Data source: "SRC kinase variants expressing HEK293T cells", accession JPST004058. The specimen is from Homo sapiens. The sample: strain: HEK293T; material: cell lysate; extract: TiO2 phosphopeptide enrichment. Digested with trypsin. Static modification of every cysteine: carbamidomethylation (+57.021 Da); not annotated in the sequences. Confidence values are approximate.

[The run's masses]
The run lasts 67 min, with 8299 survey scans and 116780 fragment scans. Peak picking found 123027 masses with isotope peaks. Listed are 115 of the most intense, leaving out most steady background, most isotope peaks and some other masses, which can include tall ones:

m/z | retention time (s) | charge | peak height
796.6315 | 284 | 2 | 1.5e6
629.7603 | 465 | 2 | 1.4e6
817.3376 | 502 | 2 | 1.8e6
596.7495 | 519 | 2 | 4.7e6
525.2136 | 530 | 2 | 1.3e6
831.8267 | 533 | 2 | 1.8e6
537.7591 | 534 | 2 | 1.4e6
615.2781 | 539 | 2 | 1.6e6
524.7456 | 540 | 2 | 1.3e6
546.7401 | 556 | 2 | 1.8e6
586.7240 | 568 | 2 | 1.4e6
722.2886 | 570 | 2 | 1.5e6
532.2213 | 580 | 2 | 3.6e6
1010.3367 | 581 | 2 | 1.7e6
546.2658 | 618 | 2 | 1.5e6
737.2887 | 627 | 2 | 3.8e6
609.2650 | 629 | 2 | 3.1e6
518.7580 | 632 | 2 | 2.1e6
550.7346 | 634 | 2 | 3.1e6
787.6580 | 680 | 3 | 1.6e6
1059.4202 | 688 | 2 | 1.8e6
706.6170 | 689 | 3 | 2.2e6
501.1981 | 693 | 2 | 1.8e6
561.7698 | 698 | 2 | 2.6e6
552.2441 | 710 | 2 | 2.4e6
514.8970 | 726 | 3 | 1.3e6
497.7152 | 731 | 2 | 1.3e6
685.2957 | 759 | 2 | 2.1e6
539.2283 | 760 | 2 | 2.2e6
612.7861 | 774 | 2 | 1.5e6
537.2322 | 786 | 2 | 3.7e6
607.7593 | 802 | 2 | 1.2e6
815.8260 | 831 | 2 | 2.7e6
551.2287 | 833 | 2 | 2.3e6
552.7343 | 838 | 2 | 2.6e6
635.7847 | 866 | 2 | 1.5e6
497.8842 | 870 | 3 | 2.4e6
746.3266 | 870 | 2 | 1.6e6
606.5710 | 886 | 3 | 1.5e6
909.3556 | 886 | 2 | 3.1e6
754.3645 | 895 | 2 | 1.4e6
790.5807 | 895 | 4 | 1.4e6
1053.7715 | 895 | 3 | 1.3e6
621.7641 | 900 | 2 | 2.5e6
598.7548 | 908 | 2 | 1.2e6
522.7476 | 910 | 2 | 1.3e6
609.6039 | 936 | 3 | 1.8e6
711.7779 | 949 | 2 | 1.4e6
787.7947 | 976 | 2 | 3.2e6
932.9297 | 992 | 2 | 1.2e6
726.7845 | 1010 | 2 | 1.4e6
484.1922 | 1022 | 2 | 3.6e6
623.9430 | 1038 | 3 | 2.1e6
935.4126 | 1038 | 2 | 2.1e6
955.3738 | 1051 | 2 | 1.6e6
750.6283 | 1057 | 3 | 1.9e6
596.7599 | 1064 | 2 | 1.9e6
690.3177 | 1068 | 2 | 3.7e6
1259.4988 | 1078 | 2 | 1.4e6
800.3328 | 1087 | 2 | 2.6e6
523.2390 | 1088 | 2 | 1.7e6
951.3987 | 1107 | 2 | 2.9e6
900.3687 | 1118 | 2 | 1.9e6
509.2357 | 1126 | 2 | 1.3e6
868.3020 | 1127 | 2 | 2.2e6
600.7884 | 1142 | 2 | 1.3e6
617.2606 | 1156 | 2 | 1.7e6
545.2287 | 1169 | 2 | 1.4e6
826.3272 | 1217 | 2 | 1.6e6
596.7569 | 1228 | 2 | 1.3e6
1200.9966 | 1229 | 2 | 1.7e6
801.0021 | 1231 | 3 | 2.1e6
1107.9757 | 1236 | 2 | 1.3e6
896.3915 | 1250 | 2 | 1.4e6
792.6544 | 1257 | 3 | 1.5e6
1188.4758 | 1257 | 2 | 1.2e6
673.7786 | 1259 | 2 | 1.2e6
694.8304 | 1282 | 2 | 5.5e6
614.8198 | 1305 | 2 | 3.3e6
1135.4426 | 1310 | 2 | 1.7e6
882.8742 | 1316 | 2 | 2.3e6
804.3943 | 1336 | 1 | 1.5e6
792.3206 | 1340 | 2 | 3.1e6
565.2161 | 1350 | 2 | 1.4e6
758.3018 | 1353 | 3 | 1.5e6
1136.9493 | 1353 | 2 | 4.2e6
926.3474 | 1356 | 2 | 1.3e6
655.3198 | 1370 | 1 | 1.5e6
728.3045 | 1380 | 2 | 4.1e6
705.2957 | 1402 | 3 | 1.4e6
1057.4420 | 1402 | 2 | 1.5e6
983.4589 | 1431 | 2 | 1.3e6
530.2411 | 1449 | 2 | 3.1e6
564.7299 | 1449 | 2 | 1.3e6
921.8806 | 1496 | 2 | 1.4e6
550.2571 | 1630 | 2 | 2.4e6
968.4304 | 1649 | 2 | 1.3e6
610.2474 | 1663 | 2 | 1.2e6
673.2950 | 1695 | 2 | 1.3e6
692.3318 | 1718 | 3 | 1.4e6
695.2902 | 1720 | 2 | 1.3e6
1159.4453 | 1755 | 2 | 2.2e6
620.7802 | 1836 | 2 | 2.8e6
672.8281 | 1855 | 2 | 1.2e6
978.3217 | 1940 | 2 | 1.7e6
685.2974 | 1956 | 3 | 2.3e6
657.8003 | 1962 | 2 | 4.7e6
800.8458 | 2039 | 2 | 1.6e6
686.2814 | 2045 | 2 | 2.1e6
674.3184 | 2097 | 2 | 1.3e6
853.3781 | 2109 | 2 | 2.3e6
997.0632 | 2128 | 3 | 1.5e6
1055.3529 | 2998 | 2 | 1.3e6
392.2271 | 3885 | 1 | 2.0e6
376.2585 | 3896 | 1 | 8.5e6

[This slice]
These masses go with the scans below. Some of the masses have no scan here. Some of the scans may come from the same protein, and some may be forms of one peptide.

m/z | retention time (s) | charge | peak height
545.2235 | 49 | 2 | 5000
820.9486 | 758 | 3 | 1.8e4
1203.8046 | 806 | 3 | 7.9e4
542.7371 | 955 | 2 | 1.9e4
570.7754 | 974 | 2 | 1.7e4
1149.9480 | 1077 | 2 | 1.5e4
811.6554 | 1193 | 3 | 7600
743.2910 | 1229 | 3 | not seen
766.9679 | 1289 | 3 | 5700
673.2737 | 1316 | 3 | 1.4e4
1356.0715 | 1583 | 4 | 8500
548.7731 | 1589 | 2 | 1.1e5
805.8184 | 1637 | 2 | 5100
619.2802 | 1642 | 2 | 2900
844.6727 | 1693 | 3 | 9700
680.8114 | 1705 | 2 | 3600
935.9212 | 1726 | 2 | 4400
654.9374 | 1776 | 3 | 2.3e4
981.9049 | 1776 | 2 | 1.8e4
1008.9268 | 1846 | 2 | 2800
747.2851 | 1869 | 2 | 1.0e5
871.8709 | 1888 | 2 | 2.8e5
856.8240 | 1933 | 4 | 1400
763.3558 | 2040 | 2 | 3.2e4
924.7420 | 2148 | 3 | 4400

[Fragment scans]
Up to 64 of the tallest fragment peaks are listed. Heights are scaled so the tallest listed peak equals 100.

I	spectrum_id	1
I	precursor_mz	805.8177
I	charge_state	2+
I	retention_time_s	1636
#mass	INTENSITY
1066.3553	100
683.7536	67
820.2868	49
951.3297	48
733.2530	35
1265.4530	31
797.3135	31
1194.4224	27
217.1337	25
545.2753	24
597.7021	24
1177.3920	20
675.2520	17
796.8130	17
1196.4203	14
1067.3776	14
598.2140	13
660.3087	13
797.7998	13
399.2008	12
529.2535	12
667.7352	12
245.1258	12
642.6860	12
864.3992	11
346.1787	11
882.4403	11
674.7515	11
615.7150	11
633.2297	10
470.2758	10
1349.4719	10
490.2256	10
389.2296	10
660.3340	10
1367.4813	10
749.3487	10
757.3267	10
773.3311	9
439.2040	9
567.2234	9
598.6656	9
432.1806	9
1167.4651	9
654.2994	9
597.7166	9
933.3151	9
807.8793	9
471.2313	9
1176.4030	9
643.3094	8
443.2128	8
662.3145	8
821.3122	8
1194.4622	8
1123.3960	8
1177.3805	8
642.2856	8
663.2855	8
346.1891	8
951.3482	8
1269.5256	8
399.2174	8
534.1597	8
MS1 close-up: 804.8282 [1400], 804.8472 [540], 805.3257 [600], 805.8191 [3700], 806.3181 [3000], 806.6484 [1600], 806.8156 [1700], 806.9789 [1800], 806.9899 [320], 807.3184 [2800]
Annotation:
346.1787 b3
490.2256 y4
545.2753 b5
597.7166 y9(2+)
598.2140 y9(2+)+i
633.2297 y10(2+)
660.3087 b6
674.7515 y11-18(2+)
675.2520 y11-18(2+)+i
683.7536 y11(2+)
733.2530 y5
773.3311 b7-18
796.8130 precursor-18(2+)
797.3135 precursor-18(2+)+i
820.2868 y6
933.3151 y7-18
951.3297 y7
1066.3553 y8
1176.4030 y9-18
1177.3920 y9-17
1194.4224 y9
1265.4530 y10
1349.4719 y11-17
Matches:
  MLTAQDMSY[+79.9663]DEAR [almost certain]
From: Spectrin beta chain, non-erythrocytic 1 (SPTBN1, Q01082)

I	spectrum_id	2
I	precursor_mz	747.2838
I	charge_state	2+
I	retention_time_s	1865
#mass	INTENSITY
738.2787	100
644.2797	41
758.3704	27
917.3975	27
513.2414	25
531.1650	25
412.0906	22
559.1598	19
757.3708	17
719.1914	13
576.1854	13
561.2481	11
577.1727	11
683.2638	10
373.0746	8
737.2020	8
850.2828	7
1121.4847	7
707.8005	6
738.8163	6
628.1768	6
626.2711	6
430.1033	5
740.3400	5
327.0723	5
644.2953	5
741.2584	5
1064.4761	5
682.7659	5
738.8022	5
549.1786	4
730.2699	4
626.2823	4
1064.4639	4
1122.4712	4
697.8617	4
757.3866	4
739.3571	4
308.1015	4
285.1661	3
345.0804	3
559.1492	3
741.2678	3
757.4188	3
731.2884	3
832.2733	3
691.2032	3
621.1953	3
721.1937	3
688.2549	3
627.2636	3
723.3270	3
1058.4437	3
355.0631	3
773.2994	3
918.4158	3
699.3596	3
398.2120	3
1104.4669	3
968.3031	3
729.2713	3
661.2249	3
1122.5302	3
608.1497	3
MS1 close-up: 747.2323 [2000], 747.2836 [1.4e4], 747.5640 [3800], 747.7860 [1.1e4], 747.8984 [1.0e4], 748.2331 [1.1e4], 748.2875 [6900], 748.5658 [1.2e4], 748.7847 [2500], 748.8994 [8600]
Annotation:
345.0804 a2
355.0631 b2-18
373.0746 b2
398.2120 y3
412.0906 b3-18
430.1033 b3
513.2414 y4
549.1786 a4
559.1598 b4-18
561.2481 y9(2+)
577.1727 b4
626.2711 y5-18
627.2636 y5-17
644.2797 y5
682.7659 y10(2+)
719.1914 b5-18
737.2020 b5
738.2787 precursor-18(2+)
739.3571 y6-18
740.3400 y6-17
757.3708 y6
832.2733 b6-18
850.2828 b6
917.3975 y7
1064.4639 y8
1104.4669 y9-17
1121.4847 y9
Matches:
  EY[+79.9663]GFCIMDNHK [almost certain]
From: DNA topoisomerase 1 (TOP1, P11387)

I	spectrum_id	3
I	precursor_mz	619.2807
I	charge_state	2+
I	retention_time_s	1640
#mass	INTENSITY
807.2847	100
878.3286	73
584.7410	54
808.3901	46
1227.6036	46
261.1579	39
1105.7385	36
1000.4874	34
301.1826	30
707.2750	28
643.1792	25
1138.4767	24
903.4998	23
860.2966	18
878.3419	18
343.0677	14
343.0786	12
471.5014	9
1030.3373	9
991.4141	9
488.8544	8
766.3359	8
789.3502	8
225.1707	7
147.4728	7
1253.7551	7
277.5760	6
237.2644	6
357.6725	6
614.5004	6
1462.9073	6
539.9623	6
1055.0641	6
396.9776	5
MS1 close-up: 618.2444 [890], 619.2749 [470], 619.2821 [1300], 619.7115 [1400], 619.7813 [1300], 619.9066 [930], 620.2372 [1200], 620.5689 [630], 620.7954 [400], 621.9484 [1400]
Annotation:
807.2847 y6
878.3286 y7
991.4141 y8
1138.4767 y9
Matches:
  VFLATNSDY[+79.9663]K [highly likely]
From: Cytosolic purine 5'-nucleotidase (NT5C2, P49902)

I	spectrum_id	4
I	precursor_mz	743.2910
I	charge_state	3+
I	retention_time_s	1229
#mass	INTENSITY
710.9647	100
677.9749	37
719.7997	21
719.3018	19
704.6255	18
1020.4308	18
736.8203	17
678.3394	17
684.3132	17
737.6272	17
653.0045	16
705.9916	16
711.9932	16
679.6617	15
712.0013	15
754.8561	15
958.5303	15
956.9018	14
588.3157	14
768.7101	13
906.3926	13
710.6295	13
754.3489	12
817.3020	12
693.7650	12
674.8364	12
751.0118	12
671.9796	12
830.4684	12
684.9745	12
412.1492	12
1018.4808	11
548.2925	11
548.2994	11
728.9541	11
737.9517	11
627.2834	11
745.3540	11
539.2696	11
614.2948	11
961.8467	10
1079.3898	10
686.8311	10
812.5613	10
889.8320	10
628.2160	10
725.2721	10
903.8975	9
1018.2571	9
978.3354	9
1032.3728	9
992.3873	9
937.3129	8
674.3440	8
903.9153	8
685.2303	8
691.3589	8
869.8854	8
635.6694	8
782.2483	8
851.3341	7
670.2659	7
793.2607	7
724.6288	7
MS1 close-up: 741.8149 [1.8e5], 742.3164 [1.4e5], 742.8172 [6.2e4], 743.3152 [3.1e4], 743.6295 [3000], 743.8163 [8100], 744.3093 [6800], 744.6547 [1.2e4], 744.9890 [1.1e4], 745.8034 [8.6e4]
Annotation:
548.2994 y10(2+)
635.6694 b9(2+)
674.3440 y12(2+)
710.6295 precursor-98(3+)
737.6272 precursor-17(3+)
745.3540 y13-18(2+)
754.3489 y13(2+)
754.8561 y13(2+)+i
830.4684 y8
903.8975 y16-98(2+)
958.5303 y9
1018.2571 b7
Matches:
  RS[+79.9663]S[+79.9663]DDCHDHQTTPSLGVR [highly likely]
From: Protein FAM135A (FAM135A, Q9P2D6)

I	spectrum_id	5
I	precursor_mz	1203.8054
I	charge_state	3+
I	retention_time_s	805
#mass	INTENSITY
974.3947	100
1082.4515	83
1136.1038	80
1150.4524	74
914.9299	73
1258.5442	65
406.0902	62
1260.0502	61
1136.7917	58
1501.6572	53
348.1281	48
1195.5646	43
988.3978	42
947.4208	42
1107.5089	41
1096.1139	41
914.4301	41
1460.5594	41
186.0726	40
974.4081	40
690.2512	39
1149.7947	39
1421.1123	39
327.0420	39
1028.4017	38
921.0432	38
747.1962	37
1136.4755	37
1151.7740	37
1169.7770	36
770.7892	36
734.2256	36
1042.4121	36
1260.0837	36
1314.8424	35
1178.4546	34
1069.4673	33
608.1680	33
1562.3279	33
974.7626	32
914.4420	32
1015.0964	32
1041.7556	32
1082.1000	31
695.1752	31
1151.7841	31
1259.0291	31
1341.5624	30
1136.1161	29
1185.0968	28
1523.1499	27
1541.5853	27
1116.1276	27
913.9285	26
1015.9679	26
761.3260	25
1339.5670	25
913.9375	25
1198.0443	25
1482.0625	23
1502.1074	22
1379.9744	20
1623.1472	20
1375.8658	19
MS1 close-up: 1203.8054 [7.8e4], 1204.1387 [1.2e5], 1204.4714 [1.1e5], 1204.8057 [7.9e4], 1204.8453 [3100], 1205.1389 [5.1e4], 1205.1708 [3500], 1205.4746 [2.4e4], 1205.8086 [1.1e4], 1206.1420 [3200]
Annotation: -
Matches: no reliable match

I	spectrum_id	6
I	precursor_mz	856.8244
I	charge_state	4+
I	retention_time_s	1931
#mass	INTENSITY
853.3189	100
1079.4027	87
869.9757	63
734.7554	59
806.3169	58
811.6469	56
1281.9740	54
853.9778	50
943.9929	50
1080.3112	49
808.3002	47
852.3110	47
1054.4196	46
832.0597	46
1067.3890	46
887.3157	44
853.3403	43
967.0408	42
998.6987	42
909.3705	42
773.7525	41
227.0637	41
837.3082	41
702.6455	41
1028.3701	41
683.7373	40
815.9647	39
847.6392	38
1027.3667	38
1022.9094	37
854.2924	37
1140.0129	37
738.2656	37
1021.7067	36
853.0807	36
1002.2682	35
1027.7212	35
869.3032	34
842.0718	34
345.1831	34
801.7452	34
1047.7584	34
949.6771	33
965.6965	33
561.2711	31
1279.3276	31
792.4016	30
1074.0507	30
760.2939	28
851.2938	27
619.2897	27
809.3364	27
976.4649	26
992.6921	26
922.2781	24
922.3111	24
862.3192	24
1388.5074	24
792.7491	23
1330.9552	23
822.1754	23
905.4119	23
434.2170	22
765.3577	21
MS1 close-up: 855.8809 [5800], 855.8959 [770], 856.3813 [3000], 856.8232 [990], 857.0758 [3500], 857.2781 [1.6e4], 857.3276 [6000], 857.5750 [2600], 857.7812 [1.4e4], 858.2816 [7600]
Annotation: -
Matches: no confident match

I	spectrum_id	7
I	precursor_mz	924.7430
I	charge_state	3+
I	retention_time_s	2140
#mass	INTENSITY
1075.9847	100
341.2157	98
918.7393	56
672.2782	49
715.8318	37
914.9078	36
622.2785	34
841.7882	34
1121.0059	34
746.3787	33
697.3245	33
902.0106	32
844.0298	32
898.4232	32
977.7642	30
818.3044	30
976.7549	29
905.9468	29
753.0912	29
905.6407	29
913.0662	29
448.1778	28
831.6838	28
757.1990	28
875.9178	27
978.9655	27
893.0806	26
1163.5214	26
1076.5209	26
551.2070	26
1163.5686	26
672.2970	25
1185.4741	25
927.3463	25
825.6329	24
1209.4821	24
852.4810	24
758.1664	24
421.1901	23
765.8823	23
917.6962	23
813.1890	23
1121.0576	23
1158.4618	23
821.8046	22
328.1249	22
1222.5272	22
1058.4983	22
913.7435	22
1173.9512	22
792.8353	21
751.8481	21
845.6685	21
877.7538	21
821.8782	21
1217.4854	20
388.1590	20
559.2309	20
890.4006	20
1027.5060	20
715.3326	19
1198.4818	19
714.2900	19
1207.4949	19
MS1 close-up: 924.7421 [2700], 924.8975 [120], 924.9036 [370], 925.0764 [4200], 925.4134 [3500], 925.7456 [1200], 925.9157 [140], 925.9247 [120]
Annotation:
341.2157 y3
448.1778 b4
559.2309 y9(2+)
672.2782 y11(2+)
715.3326 b13(2+)
757.1990 internal PEDDGY[+79.9663]
914.9078 y15(2+)
918.7393 precursor-18(3+)
1075.9847 y18(2+)
1158.4618 b20-17(2+)
1207.4949 b21-18(2+)
Matches:
  ENGFSSPPQIKDEPEDDGY[+79.9663]FVPPK [highly likely]
From: DNA topoisomerase 1 (TOP1, P11387)

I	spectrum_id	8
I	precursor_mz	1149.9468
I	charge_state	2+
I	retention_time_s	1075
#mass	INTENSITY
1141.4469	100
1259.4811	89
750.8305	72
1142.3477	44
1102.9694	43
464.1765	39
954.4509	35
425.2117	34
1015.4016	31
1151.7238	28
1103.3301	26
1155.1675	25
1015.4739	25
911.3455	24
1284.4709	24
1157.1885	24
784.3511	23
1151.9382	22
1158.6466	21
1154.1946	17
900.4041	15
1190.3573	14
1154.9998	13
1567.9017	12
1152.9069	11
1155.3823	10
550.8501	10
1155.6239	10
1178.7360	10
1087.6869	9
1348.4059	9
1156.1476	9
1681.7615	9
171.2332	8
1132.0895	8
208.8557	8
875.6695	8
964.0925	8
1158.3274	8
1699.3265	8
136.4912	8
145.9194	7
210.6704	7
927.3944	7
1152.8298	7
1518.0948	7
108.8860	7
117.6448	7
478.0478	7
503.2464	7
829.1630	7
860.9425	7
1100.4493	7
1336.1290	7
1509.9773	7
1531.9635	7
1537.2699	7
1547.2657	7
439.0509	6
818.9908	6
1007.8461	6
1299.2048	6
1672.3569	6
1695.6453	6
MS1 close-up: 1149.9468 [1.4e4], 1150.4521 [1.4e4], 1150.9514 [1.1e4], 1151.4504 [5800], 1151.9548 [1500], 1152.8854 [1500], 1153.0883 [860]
Annotation:
425.2117 b4
900.4041 b8
1015.4016 b9
1141.4469 precursor-17(2+)
1284.4709 y12
Matches:
  VSTHSQEMDSGTEY[+79.9663]GMGSSTK [less likely]
  VSTHSQEMDSGTEYGMGSS[+79.9663]TK [less likely]
  VSTHSQEMDSGTEYGMGS[+79.9663]STK [less likely]
  VSTHSQEMDSGTEYGMGSST[+79.9663]K [less likely]
These differ only in where the modification sits.
From: TRAF2 and NCK-interacting protein kinase (TNIK, Q9UKE5), if the peptide is right

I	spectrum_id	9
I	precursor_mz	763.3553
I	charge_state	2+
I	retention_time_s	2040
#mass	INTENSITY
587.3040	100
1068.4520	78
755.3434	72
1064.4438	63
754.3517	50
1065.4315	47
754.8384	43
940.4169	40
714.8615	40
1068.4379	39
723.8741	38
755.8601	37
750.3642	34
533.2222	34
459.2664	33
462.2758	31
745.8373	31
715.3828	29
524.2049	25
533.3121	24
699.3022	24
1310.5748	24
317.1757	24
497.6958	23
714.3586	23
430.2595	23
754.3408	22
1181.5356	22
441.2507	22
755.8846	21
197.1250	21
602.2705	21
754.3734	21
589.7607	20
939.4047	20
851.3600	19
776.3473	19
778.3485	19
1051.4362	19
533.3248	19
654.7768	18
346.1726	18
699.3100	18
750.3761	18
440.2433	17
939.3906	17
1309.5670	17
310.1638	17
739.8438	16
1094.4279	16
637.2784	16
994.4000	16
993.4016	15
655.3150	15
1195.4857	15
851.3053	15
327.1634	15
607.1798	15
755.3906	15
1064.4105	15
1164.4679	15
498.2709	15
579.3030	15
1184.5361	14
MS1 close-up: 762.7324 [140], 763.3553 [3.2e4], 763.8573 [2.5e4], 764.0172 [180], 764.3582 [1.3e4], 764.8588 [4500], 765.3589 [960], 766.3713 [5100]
Annotation:
327.1634 b3-18
462.2758 y4
524.2049 b8-17(2+)
533.3121 y5
587.3040 b5
607.1798 internal EYY[+79.9663]A
654.7768 b10(2+)
699.3100 y11(2+)
714.3586 precursor-98(2+)
714.8615 precursor-98(2+)+i
750.3642 b6
754.3517 precursor-18(2+)
754.8384 precursor-17(2+)
755.3434 precursor-17(2+)+i
776.3473 y6
939.4047 y7
993.4016 b7
994.4000 b7+i
1051.4362 y8-17
1064.4438 b8
1068.4520 y8
1181.5356 y9
1195.4857 b9
1310.5748 y10
Matches:
  KSEIEYY[+79.9663]AMLAK [almost certain]
From: Large ribosomal subunit protein eL30 (RPL30, P62888)

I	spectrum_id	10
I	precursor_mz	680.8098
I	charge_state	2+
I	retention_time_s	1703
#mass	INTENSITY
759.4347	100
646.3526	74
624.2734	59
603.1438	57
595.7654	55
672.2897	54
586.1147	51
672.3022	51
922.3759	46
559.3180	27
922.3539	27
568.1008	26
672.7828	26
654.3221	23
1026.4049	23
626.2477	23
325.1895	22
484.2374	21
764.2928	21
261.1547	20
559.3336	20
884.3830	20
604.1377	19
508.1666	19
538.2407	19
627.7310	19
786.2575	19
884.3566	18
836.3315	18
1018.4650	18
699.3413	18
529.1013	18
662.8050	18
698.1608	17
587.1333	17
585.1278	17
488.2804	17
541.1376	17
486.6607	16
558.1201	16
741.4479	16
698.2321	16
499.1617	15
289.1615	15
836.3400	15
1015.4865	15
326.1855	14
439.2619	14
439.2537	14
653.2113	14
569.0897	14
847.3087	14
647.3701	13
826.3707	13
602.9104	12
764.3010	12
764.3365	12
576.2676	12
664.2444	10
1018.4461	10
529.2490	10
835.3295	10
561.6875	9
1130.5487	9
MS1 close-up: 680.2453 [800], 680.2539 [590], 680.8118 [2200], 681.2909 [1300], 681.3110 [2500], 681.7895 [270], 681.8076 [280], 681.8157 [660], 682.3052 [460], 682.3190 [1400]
Annotation:
439.2537 b4
624.2734 y11(2+)
672.3022 precursor-17(2+)
764.3010 y6
835.3295 y7
922.3759 y8
Matches:
  LPDISATY[+79.9663]ASSR [more likely than not]
From: Protein FAM135A (FAM135A, Q9P2D6), if the peptide is right

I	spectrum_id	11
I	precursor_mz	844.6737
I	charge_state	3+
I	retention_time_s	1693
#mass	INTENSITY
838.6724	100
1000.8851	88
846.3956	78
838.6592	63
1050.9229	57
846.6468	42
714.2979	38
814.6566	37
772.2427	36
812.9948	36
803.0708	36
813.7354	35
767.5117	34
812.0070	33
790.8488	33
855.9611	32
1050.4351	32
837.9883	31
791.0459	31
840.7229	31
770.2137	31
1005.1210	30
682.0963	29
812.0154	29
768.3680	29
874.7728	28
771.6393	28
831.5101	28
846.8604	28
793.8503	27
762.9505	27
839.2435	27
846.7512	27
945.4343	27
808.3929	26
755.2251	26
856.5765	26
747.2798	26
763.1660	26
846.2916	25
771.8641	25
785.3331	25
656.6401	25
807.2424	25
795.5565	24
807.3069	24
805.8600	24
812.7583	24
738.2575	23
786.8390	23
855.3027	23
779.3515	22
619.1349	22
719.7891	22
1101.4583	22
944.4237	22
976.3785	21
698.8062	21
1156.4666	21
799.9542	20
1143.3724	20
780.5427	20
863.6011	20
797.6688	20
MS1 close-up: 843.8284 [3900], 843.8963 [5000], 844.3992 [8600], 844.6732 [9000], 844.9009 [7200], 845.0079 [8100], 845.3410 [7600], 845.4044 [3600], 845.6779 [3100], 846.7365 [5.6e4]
Annotation:
738.2575 y5
812.0154 precursor-98(3+)
838.6724 precursor-18(3+)
1000.8851 y17(2+)
1050.4351 y18(2+)
1101.4583 b20-17(2+)
1156.4666 y20-18(2+)
Matches:
  MAETVDTSEMVNGATEQRTS[+79.9663]S[+79.9663]K [less likely]
  MAETVDTSEMVNGATEQRT[+79.9663]S[+79.9663]SK [less likely]
  MAETVDTSEMVNGATEQRT[+79.9663]SS[+79.9663]K [less likely]
  MAETVDTSEMVNGAT[+79.9663]EQRTS[+79.9663]SK [less likely]
These differ only in where the modification sits.
From: Spectrin beta chain, non-erythrocytic 1 (SPTBN1, Q01082), if the peptide is right

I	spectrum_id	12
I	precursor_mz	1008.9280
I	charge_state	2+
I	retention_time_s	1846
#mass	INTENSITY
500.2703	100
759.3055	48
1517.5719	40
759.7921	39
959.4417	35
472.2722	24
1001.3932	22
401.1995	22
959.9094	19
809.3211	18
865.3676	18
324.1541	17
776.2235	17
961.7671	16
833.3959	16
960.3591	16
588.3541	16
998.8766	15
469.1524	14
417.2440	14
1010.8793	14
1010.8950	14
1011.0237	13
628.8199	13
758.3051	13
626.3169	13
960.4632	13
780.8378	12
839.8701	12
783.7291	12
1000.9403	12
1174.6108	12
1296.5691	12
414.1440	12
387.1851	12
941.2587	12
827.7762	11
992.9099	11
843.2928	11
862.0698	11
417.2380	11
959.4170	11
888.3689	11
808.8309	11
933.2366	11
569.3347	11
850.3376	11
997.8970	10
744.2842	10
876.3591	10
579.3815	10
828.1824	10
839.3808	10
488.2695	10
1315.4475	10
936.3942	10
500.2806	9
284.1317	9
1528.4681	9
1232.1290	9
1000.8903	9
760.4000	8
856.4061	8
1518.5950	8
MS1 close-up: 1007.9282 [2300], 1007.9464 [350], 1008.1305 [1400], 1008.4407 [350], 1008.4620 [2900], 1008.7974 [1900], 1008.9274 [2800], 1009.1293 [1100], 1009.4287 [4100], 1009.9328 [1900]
Annotation:
401.1995 b4
417.2440 y3
472.2722 a5
500.2703 b5
759.3055 y12(2+)
808.8309 y13(2+)
865.3676 y14(2+)
876.3591 y6
1517.5719 y12
Matches:
  SAELVPQGEDDS[+79.9663]EYLER [about even]
  SAELVPQGEDDSEY[+79.9663]LER [about even]
These differ only in where the modification sits.
From: Endonuclease 8-like 2 (NEIL2, Q969S2)

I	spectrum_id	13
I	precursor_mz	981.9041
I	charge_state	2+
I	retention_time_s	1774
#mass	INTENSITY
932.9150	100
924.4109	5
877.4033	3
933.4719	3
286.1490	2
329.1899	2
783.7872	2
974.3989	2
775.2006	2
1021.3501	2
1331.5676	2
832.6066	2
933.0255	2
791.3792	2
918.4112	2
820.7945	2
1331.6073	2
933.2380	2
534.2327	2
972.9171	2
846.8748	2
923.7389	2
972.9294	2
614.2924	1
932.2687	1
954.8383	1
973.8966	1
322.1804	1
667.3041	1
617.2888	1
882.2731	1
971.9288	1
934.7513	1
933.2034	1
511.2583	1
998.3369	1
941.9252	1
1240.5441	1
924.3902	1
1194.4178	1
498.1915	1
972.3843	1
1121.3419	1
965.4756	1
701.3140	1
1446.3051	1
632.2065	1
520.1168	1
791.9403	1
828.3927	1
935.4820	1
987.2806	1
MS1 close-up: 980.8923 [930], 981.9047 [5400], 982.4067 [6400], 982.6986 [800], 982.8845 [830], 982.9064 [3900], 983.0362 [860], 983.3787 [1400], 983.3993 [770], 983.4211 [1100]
Annotation:
534.2327 b5-98
632.2065 b5
791.3792 y13(2+)
877.4033 y15(2+)
932.9150 precursor-98(2+)
965.4756 y8
998.3369 b8
1331.6073 y11
Matches:
  [+42.0106]-S[+79.9663]GDHLHNDSQIEADFR [highly likely]
From: DNA topoisomerase 1 (TOP1, P11387)

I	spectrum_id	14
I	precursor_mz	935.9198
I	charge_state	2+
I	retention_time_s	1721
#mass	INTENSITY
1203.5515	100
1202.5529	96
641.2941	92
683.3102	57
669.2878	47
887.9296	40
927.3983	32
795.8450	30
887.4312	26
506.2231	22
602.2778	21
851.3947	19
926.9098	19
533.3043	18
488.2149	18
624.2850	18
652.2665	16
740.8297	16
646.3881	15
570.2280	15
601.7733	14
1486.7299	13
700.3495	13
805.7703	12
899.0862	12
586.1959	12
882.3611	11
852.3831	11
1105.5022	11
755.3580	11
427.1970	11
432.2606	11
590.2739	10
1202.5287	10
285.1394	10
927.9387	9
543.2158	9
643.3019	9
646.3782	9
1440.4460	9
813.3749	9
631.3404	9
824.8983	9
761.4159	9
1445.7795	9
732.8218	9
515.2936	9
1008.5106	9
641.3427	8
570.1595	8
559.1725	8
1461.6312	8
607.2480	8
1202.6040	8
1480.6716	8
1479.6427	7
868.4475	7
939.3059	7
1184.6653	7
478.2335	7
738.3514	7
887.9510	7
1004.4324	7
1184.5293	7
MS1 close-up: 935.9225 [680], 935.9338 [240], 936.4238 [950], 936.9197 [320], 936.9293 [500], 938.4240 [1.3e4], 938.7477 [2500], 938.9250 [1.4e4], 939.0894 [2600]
Annotation:
432.2606 y3
478.2335 a4
488.2149 b4-18
506.2231 b4
515.2936 y4-18
533.3043 y4
601.7733 y9(2+)
641.2941 a5
646.3881 y5
652.2665 b5-17
669.2878 b5
683.3102 y10(2+)
761.4159 y6
795.8450 y12-18(2+)
926.9098 precursor-18(2+)
927.3983 precursor-17(2+)
1004.4324 y7
1105.5022 y8
1184.5293 y9-18
1202.5529 y9
1203.5515 y9+i
1461.6312 y11-18
1479.6427 y11
Matches:
  VYENYPTY[+79.9663]DLTERK [almost certain]
From: Protein DEK (DEK, P35659)

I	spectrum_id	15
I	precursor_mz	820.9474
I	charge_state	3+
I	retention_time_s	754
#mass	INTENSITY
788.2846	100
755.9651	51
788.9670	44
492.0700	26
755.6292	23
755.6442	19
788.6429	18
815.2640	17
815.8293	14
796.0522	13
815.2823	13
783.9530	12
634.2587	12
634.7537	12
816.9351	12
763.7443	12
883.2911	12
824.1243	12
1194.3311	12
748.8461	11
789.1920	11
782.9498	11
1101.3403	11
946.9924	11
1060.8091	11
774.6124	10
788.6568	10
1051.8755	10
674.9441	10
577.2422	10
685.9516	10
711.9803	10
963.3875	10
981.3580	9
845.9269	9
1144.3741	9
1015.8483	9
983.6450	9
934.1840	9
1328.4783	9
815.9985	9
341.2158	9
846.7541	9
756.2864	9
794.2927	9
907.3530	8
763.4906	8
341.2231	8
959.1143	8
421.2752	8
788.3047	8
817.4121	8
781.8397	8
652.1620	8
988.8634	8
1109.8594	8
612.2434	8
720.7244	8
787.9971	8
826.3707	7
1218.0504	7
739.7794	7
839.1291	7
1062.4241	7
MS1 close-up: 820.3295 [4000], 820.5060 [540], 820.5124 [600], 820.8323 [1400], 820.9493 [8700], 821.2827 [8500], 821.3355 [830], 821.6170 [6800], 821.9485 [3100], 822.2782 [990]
Annotation: -
Matches: not identified

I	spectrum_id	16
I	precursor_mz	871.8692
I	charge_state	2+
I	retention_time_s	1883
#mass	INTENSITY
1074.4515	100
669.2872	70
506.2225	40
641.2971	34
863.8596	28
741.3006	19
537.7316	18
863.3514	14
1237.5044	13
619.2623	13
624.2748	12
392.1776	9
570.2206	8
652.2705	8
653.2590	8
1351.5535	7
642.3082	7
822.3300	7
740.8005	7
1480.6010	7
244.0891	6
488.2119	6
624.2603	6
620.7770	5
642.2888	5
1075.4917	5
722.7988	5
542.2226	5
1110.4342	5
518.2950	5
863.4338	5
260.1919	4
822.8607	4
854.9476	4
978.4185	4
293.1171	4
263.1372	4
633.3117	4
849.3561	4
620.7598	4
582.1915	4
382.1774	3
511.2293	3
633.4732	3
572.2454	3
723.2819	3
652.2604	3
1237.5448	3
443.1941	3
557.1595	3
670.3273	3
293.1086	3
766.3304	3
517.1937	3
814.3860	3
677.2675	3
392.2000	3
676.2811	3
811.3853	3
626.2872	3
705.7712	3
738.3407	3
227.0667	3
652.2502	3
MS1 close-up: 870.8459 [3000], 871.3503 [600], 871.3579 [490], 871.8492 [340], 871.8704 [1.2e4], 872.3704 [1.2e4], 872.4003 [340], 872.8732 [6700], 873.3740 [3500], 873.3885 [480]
Against scan 14, the neutral mass is about 128.10 Da lighter. Recurring here: that scan's b4 and b5. Moved by the same mass, divided by the ion's charge: scan 14's y5 to 518.2950 (y4 here), y6 to 633.3117 (y5 here), y9 to 1074.4515 (y8 here), y9(2+) to 537.7316 (y8(2+) here), y10(2+) to 619.2623 (y9(2+) here).
Annotation:
263.1372 b2
392.1776 b3
488.2119 b4-18
506.2225 b4
518.2950 y4
537.7316 y8(2+)
557.1595 internal PTY[+79.9663]D
570.2206 internal YENY
619.2623 y9(2+)
633.3117 y5
652.2604 b5-17
669.2872 b5
676.2811 y10(2+)
738.3407 a6
740.8005 y11(2+)
766.3304 b6
822.3300 y12(2+)
863.3514 precursor-17(2+)
863.8596 precursor-17(2+)+i
1074.4515 y8
1110.4342 b8
1237.5044 y9
1351.5535 y10
1480.6010 y11
Matches:
  VYENYPTY[+79.9663]DLTER [almost certain]
From: Protein DEK (DEK, P35659)

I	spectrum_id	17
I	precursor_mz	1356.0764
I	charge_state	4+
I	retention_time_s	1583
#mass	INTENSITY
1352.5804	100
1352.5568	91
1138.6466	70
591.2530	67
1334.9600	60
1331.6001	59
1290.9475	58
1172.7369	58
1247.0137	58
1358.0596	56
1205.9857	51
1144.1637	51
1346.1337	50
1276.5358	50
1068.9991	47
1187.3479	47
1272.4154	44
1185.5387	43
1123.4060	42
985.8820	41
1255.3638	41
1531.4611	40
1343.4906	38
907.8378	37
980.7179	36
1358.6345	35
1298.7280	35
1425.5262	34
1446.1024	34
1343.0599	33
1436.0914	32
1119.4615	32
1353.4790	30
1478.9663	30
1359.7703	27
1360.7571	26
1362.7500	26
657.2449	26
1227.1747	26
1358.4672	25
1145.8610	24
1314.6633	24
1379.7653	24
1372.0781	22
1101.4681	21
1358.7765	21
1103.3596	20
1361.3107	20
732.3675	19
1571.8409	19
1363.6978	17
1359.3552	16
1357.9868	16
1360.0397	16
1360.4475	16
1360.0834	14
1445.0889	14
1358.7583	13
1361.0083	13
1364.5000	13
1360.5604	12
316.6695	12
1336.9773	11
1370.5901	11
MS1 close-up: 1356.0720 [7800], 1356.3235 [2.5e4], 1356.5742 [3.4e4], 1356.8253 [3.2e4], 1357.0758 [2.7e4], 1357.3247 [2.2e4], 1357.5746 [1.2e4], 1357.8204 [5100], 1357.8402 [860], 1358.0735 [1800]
Annotation: -
Matches: no reliable match

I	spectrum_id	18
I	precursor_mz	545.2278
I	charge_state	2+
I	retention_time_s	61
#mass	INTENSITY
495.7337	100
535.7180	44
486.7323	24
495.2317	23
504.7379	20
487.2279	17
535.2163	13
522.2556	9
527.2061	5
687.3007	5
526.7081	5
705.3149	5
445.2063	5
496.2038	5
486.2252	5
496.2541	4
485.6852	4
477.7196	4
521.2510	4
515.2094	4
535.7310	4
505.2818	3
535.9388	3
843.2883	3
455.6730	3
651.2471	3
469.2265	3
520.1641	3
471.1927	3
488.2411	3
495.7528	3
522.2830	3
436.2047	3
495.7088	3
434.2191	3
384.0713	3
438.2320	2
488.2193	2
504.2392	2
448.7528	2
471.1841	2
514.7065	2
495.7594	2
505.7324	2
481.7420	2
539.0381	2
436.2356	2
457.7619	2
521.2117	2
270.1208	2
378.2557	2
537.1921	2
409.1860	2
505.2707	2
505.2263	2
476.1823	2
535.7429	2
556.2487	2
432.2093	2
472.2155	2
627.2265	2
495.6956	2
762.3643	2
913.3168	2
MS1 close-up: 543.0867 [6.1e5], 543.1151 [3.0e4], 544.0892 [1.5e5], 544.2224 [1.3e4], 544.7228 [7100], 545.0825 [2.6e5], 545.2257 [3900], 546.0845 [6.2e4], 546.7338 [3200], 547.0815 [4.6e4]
Annotation:
434.2191 y4
471.1841 y8-17(2+)
495.2317 precursor-98(2+)
495.7337 precursor-98(2+)+i
521.2510 y5
522.2556 y5+i
535.2163 precursor-18(2+)
535.7180 precursor-17(2+)
556.2487 b5-98
913.3168 b8
Matches:
  ERNS[+79.9663]SGMAR as its M+2 isotope [less likely]
  ERNSS[+79.9663]GMAR as its M+2 isotope [less likely]
These differ only in where the modification sits.
From: Protein DEK (DEK, P35659), if the peptide is right

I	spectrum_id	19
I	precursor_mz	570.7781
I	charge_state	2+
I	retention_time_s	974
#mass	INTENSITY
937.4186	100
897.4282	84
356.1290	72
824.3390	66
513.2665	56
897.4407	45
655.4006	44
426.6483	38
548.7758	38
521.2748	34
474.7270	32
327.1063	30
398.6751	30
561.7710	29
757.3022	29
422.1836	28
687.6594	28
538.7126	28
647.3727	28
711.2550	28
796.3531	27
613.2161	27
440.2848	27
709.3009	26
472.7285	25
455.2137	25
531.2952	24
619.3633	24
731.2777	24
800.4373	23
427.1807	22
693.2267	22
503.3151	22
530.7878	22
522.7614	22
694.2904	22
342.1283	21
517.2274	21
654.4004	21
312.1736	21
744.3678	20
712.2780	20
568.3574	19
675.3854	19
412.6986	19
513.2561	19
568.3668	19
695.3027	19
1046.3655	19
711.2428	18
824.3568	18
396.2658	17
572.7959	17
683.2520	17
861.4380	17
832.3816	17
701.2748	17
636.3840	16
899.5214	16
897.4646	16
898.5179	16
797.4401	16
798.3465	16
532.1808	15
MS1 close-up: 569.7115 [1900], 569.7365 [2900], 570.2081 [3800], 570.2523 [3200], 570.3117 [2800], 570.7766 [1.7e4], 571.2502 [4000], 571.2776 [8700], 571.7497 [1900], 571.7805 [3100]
Annotation:
356.1290 b5(2+)
513.2665 y8(2+)
561.7710 precursor-18(2+)
636.3840 y6-18
654.4004 y6
711.2550 b5
824.3390 b6
897.4282 y7
937.4186 b7
Matches:
  DKY[+79.9663]SHLIGK [almost certain]
From: Sperm-associated antigen 7 (SPAG7, O75391)

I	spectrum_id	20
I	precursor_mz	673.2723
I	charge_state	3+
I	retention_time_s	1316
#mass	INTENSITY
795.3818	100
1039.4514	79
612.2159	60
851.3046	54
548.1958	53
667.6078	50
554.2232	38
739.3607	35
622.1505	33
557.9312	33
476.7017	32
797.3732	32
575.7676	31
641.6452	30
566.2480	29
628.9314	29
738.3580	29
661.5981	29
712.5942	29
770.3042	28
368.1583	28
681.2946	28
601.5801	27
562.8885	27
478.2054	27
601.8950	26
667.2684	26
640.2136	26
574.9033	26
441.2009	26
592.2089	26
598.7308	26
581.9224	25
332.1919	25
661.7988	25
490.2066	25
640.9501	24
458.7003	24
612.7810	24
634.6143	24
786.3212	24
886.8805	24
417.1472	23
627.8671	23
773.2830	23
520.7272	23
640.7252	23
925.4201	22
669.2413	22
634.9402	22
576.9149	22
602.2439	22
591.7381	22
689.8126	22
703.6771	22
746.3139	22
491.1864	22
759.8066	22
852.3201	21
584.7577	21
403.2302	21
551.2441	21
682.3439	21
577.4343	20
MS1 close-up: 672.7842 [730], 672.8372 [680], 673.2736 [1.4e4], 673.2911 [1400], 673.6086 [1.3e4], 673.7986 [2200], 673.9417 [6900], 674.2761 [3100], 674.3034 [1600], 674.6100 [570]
Annotation:
332.1919 y3
403.2302 y4
417.1472 b9-18(2+)
441.2009 b10-98(2+)
591.7381 b13-98(2+)
612.2159 b12(2+)
612.7810 y12(2+)
640.2136 b6
640.7252 b13(2+)
667.2684 precursor-18(3+)
667.6078 precursor-17(3+)
669.2413 b14(2+)
681.2946 y14-17(2+)
689.8126 y14(2+)
738.3580 y7
795.3818 y8
851.3046 b9
1039.4514 y10
Matches:
  DGGRSS[+79.9663]PGGQDEGGFMAQGK [more likely than not]
  DGGRS[+79.9663]SPGGQDEGGFMAQGK [less likely]
These differ only in where the modification sits.
From: Paxillin (PXN, P49023)

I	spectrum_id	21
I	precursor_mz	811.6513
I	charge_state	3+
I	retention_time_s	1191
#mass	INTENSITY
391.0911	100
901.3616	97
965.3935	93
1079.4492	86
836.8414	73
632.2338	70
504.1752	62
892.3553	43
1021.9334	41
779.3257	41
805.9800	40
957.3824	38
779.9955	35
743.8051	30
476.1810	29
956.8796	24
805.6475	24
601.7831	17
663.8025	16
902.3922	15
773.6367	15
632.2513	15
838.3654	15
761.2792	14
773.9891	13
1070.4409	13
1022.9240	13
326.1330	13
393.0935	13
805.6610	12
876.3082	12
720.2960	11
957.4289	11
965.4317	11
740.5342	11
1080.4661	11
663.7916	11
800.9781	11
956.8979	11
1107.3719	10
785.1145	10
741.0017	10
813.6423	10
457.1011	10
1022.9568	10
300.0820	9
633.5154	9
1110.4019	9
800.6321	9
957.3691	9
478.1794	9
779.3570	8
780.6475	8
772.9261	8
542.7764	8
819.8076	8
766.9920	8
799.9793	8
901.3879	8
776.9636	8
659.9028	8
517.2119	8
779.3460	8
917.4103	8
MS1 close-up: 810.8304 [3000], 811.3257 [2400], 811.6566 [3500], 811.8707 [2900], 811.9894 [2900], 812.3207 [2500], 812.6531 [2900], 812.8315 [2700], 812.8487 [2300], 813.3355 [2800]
Annotation:
517.2119 b4
761.2792 b6
805.6475 precursor-18(3+)
805.9800 precursor-17(3+)
836.8414 y14(2+)
1070.4409 y18-18(2+)
1079.4492 y18(2+)
Matches:
  CDLQEDEACY[+79.9663]NCGRGGHIAK [about even]
From: a variant or close relative of CCHC-type zinc finger nucleic acid binding protein (CNBP, P62633), if the peptide is right

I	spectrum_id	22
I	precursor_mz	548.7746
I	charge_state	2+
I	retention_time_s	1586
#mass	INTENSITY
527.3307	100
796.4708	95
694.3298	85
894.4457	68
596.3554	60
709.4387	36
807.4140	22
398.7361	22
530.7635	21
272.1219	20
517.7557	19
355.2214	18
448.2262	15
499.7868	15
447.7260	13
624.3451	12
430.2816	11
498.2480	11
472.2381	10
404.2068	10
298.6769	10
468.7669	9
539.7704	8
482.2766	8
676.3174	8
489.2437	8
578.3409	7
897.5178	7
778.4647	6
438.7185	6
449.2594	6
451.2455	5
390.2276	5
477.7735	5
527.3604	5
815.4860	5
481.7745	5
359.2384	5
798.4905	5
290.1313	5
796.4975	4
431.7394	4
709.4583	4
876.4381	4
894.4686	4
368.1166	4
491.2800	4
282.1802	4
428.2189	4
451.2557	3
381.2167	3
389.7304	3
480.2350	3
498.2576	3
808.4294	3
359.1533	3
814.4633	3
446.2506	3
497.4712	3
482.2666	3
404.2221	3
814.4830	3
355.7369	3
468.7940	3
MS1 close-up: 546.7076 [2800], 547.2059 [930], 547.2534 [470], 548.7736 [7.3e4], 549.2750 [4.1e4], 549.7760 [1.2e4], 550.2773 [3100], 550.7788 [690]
Annotation:
272.1219 b3-18
282.1802 internal PAL
290.1313 b3
298.6769 y6-98(2+)
355.2214 y7-98(2+)
359.2384 y3
398.7361 y8-98(2+)
404.2068 y7(2+)
430.2816 y4
438.7185 y8-18(2+)
447.7260 y8(2+)
448.2262 y8(2+)+i
449.2594 y9-98(2+)
472.2381 b5-98
489.2437 y9-18(2+)
498.2480 y9(2+)
499.7868 precursor-98(2+)
527.3307 y5
539.7704 precursor-18(2+)
596.3554 y6-98
676.3174 y6-18
694.3298 y6
709.4387 y7-98
796.4708 y8-98
807.4140 y7
876.4381 y8-18
894.4457 y8
897.5178 y9-98
Matches:
  TTSIS[+79.9663]PALAR [almost certain]
From: TRAF2 and NCK-interacting protein kinase (TNIK, Q9UKE5)

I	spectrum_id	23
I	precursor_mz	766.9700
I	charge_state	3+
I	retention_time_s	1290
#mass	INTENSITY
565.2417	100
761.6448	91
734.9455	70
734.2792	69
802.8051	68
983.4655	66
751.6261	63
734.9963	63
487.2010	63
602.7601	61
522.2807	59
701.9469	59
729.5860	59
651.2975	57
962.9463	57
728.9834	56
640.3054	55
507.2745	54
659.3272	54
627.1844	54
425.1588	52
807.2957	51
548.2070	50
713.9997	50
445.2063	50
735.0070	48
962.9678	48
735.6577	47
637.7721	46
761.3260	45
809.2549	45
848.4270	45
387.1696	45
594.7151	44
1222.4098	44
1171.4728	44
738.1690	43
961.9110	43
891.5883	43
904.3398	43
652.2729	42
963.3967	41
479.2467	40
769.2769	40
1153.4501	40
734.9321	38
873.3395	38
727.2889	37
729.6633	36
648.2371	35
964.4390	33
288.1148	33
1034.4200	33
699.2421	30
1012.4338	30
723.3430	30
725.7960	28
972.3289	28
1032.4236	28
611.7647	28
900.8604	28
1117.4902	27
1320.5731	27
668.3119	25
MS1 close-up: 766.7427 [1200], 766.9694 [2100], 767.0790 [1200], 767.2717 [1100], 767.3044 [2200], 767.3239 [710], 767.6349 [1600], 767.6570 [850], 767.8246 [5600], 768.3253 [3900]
Annotation:
425.1588 b7(2+)
479.2467 y5
602.7601 y12(2+)
725.7960 y14(2+)
1117.4902 y11
1222.4098 b11-17
Matches:
  VSTHS[+79.9663]QEMDSGTEYGMGSSTK [less likely]
  VSTHSQEMDS[+79.9663]GTEYGMGSSTK [less likely]
  VS[+79.9663]THSQEMDSGTEYGMGSSTK [less likely]
  VST[+79.9663]HSQEMDSGTEYGMGSSTK [less likely]
These differ only in where the modification sits.
From: TRAF2 and NCK-interacting protein kinase (TNIK, Q9UKE5), if the peptide is right

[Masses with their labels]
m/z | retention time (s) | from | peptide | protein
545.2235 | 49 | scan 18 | ERNS[+79.9663]SGMAR as its M+2 isotope (only a guess) | DEK, if the peptide is right
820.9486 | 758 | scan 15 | not assigned | -
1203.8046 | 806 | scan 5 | not assigned | -
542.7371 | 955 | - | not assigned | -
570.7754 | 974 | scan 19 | DKY[+79.9663]SHLIGK | SPAG7
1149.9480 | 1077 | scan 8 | VSTHSQEMDSGTEY[+79.9663]GMGSSTK (only a guess) | TNIK, if the peptide is right
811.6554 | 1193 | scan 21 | CDLQEDEACY[+79.9663]NCGRGGHIAK (uncertain) | a variant or close relative of CNBP, if the peptide is right
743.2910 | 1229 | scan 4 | RS[+79.9663]S[+79.9663]DDCHDHQTTPSLGVR | FAM135A
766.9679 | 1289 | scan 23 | VSTHS[+79.9663]QEMDSGTEYGMGSSTK (only a guess) | TNIK, if the peptide is right
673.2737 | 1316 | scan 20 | DGGRSS[+79.9663]PGGQDEGGFMAQGK (site uncertain) | PXN
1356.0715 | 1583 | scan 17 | not assigned | -
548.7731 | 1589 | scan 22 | TTSIS[+79.9663]PALAR | TNIK
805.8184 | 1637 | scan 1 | MLTAQDMSY[+79.9663]DEAR | SPTBN1
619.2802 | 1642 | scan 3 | VFLATNSDY[+79.9663]K | NT5C2
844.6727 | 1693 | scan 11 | MAETVDTSEMVNGATEQRTS[+79.9663]S[+79.9663]K (only a guess) | SPTBN1, if the peptide is right
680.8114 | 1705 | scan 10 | LPDISATY[+79.9663]ASSR (uncertain) | FAM135A, if the peptide is right
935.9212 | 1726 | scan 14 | VYENYPTY[+79.9663]DLTERK | DEK
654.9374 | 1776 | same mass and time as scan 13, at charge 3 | [+42.0106]-S[+79.9663]GDHLHNDSQIEADFR | TOP1
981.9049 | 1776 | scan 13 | [+42.0106]-S[+79.9663]GDHLHNDSQIEADFR | TOP1
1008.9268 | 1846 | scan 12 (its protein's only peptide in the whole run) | SAELVPQGEDDS[+79.9663]EYLER (site uncertain) | NEIL2 (rests on one peptide)
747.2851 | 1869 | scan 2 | EY[+79.9663]GFCIMDNHK | TOP1
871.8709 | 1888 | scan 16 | VYENYPTY[+79.9663]DLTER | DEK
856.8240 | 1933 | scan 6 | not assigned | -
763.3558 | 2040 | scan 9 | KSEIEYY[+79.9663]AMLAK | RPL30
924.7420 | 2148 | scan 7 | ENGFSSPPQIKDEPEDDGY[+79.9663]FVPPK | TOP1

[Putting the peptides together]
- Scans 2, 7 and 13: 3 peptides of DNA topoisomerase 1 (TOP1, P11387). These scans cover residues 2-17, 107-130 and 337-347 of its 765 residues.
- Scans 14 and 16: 2 peptides of Protein DEK (DEK, P35659). These scans cover residues 350-363 of its 375 residues. Scan 18 may belong here too.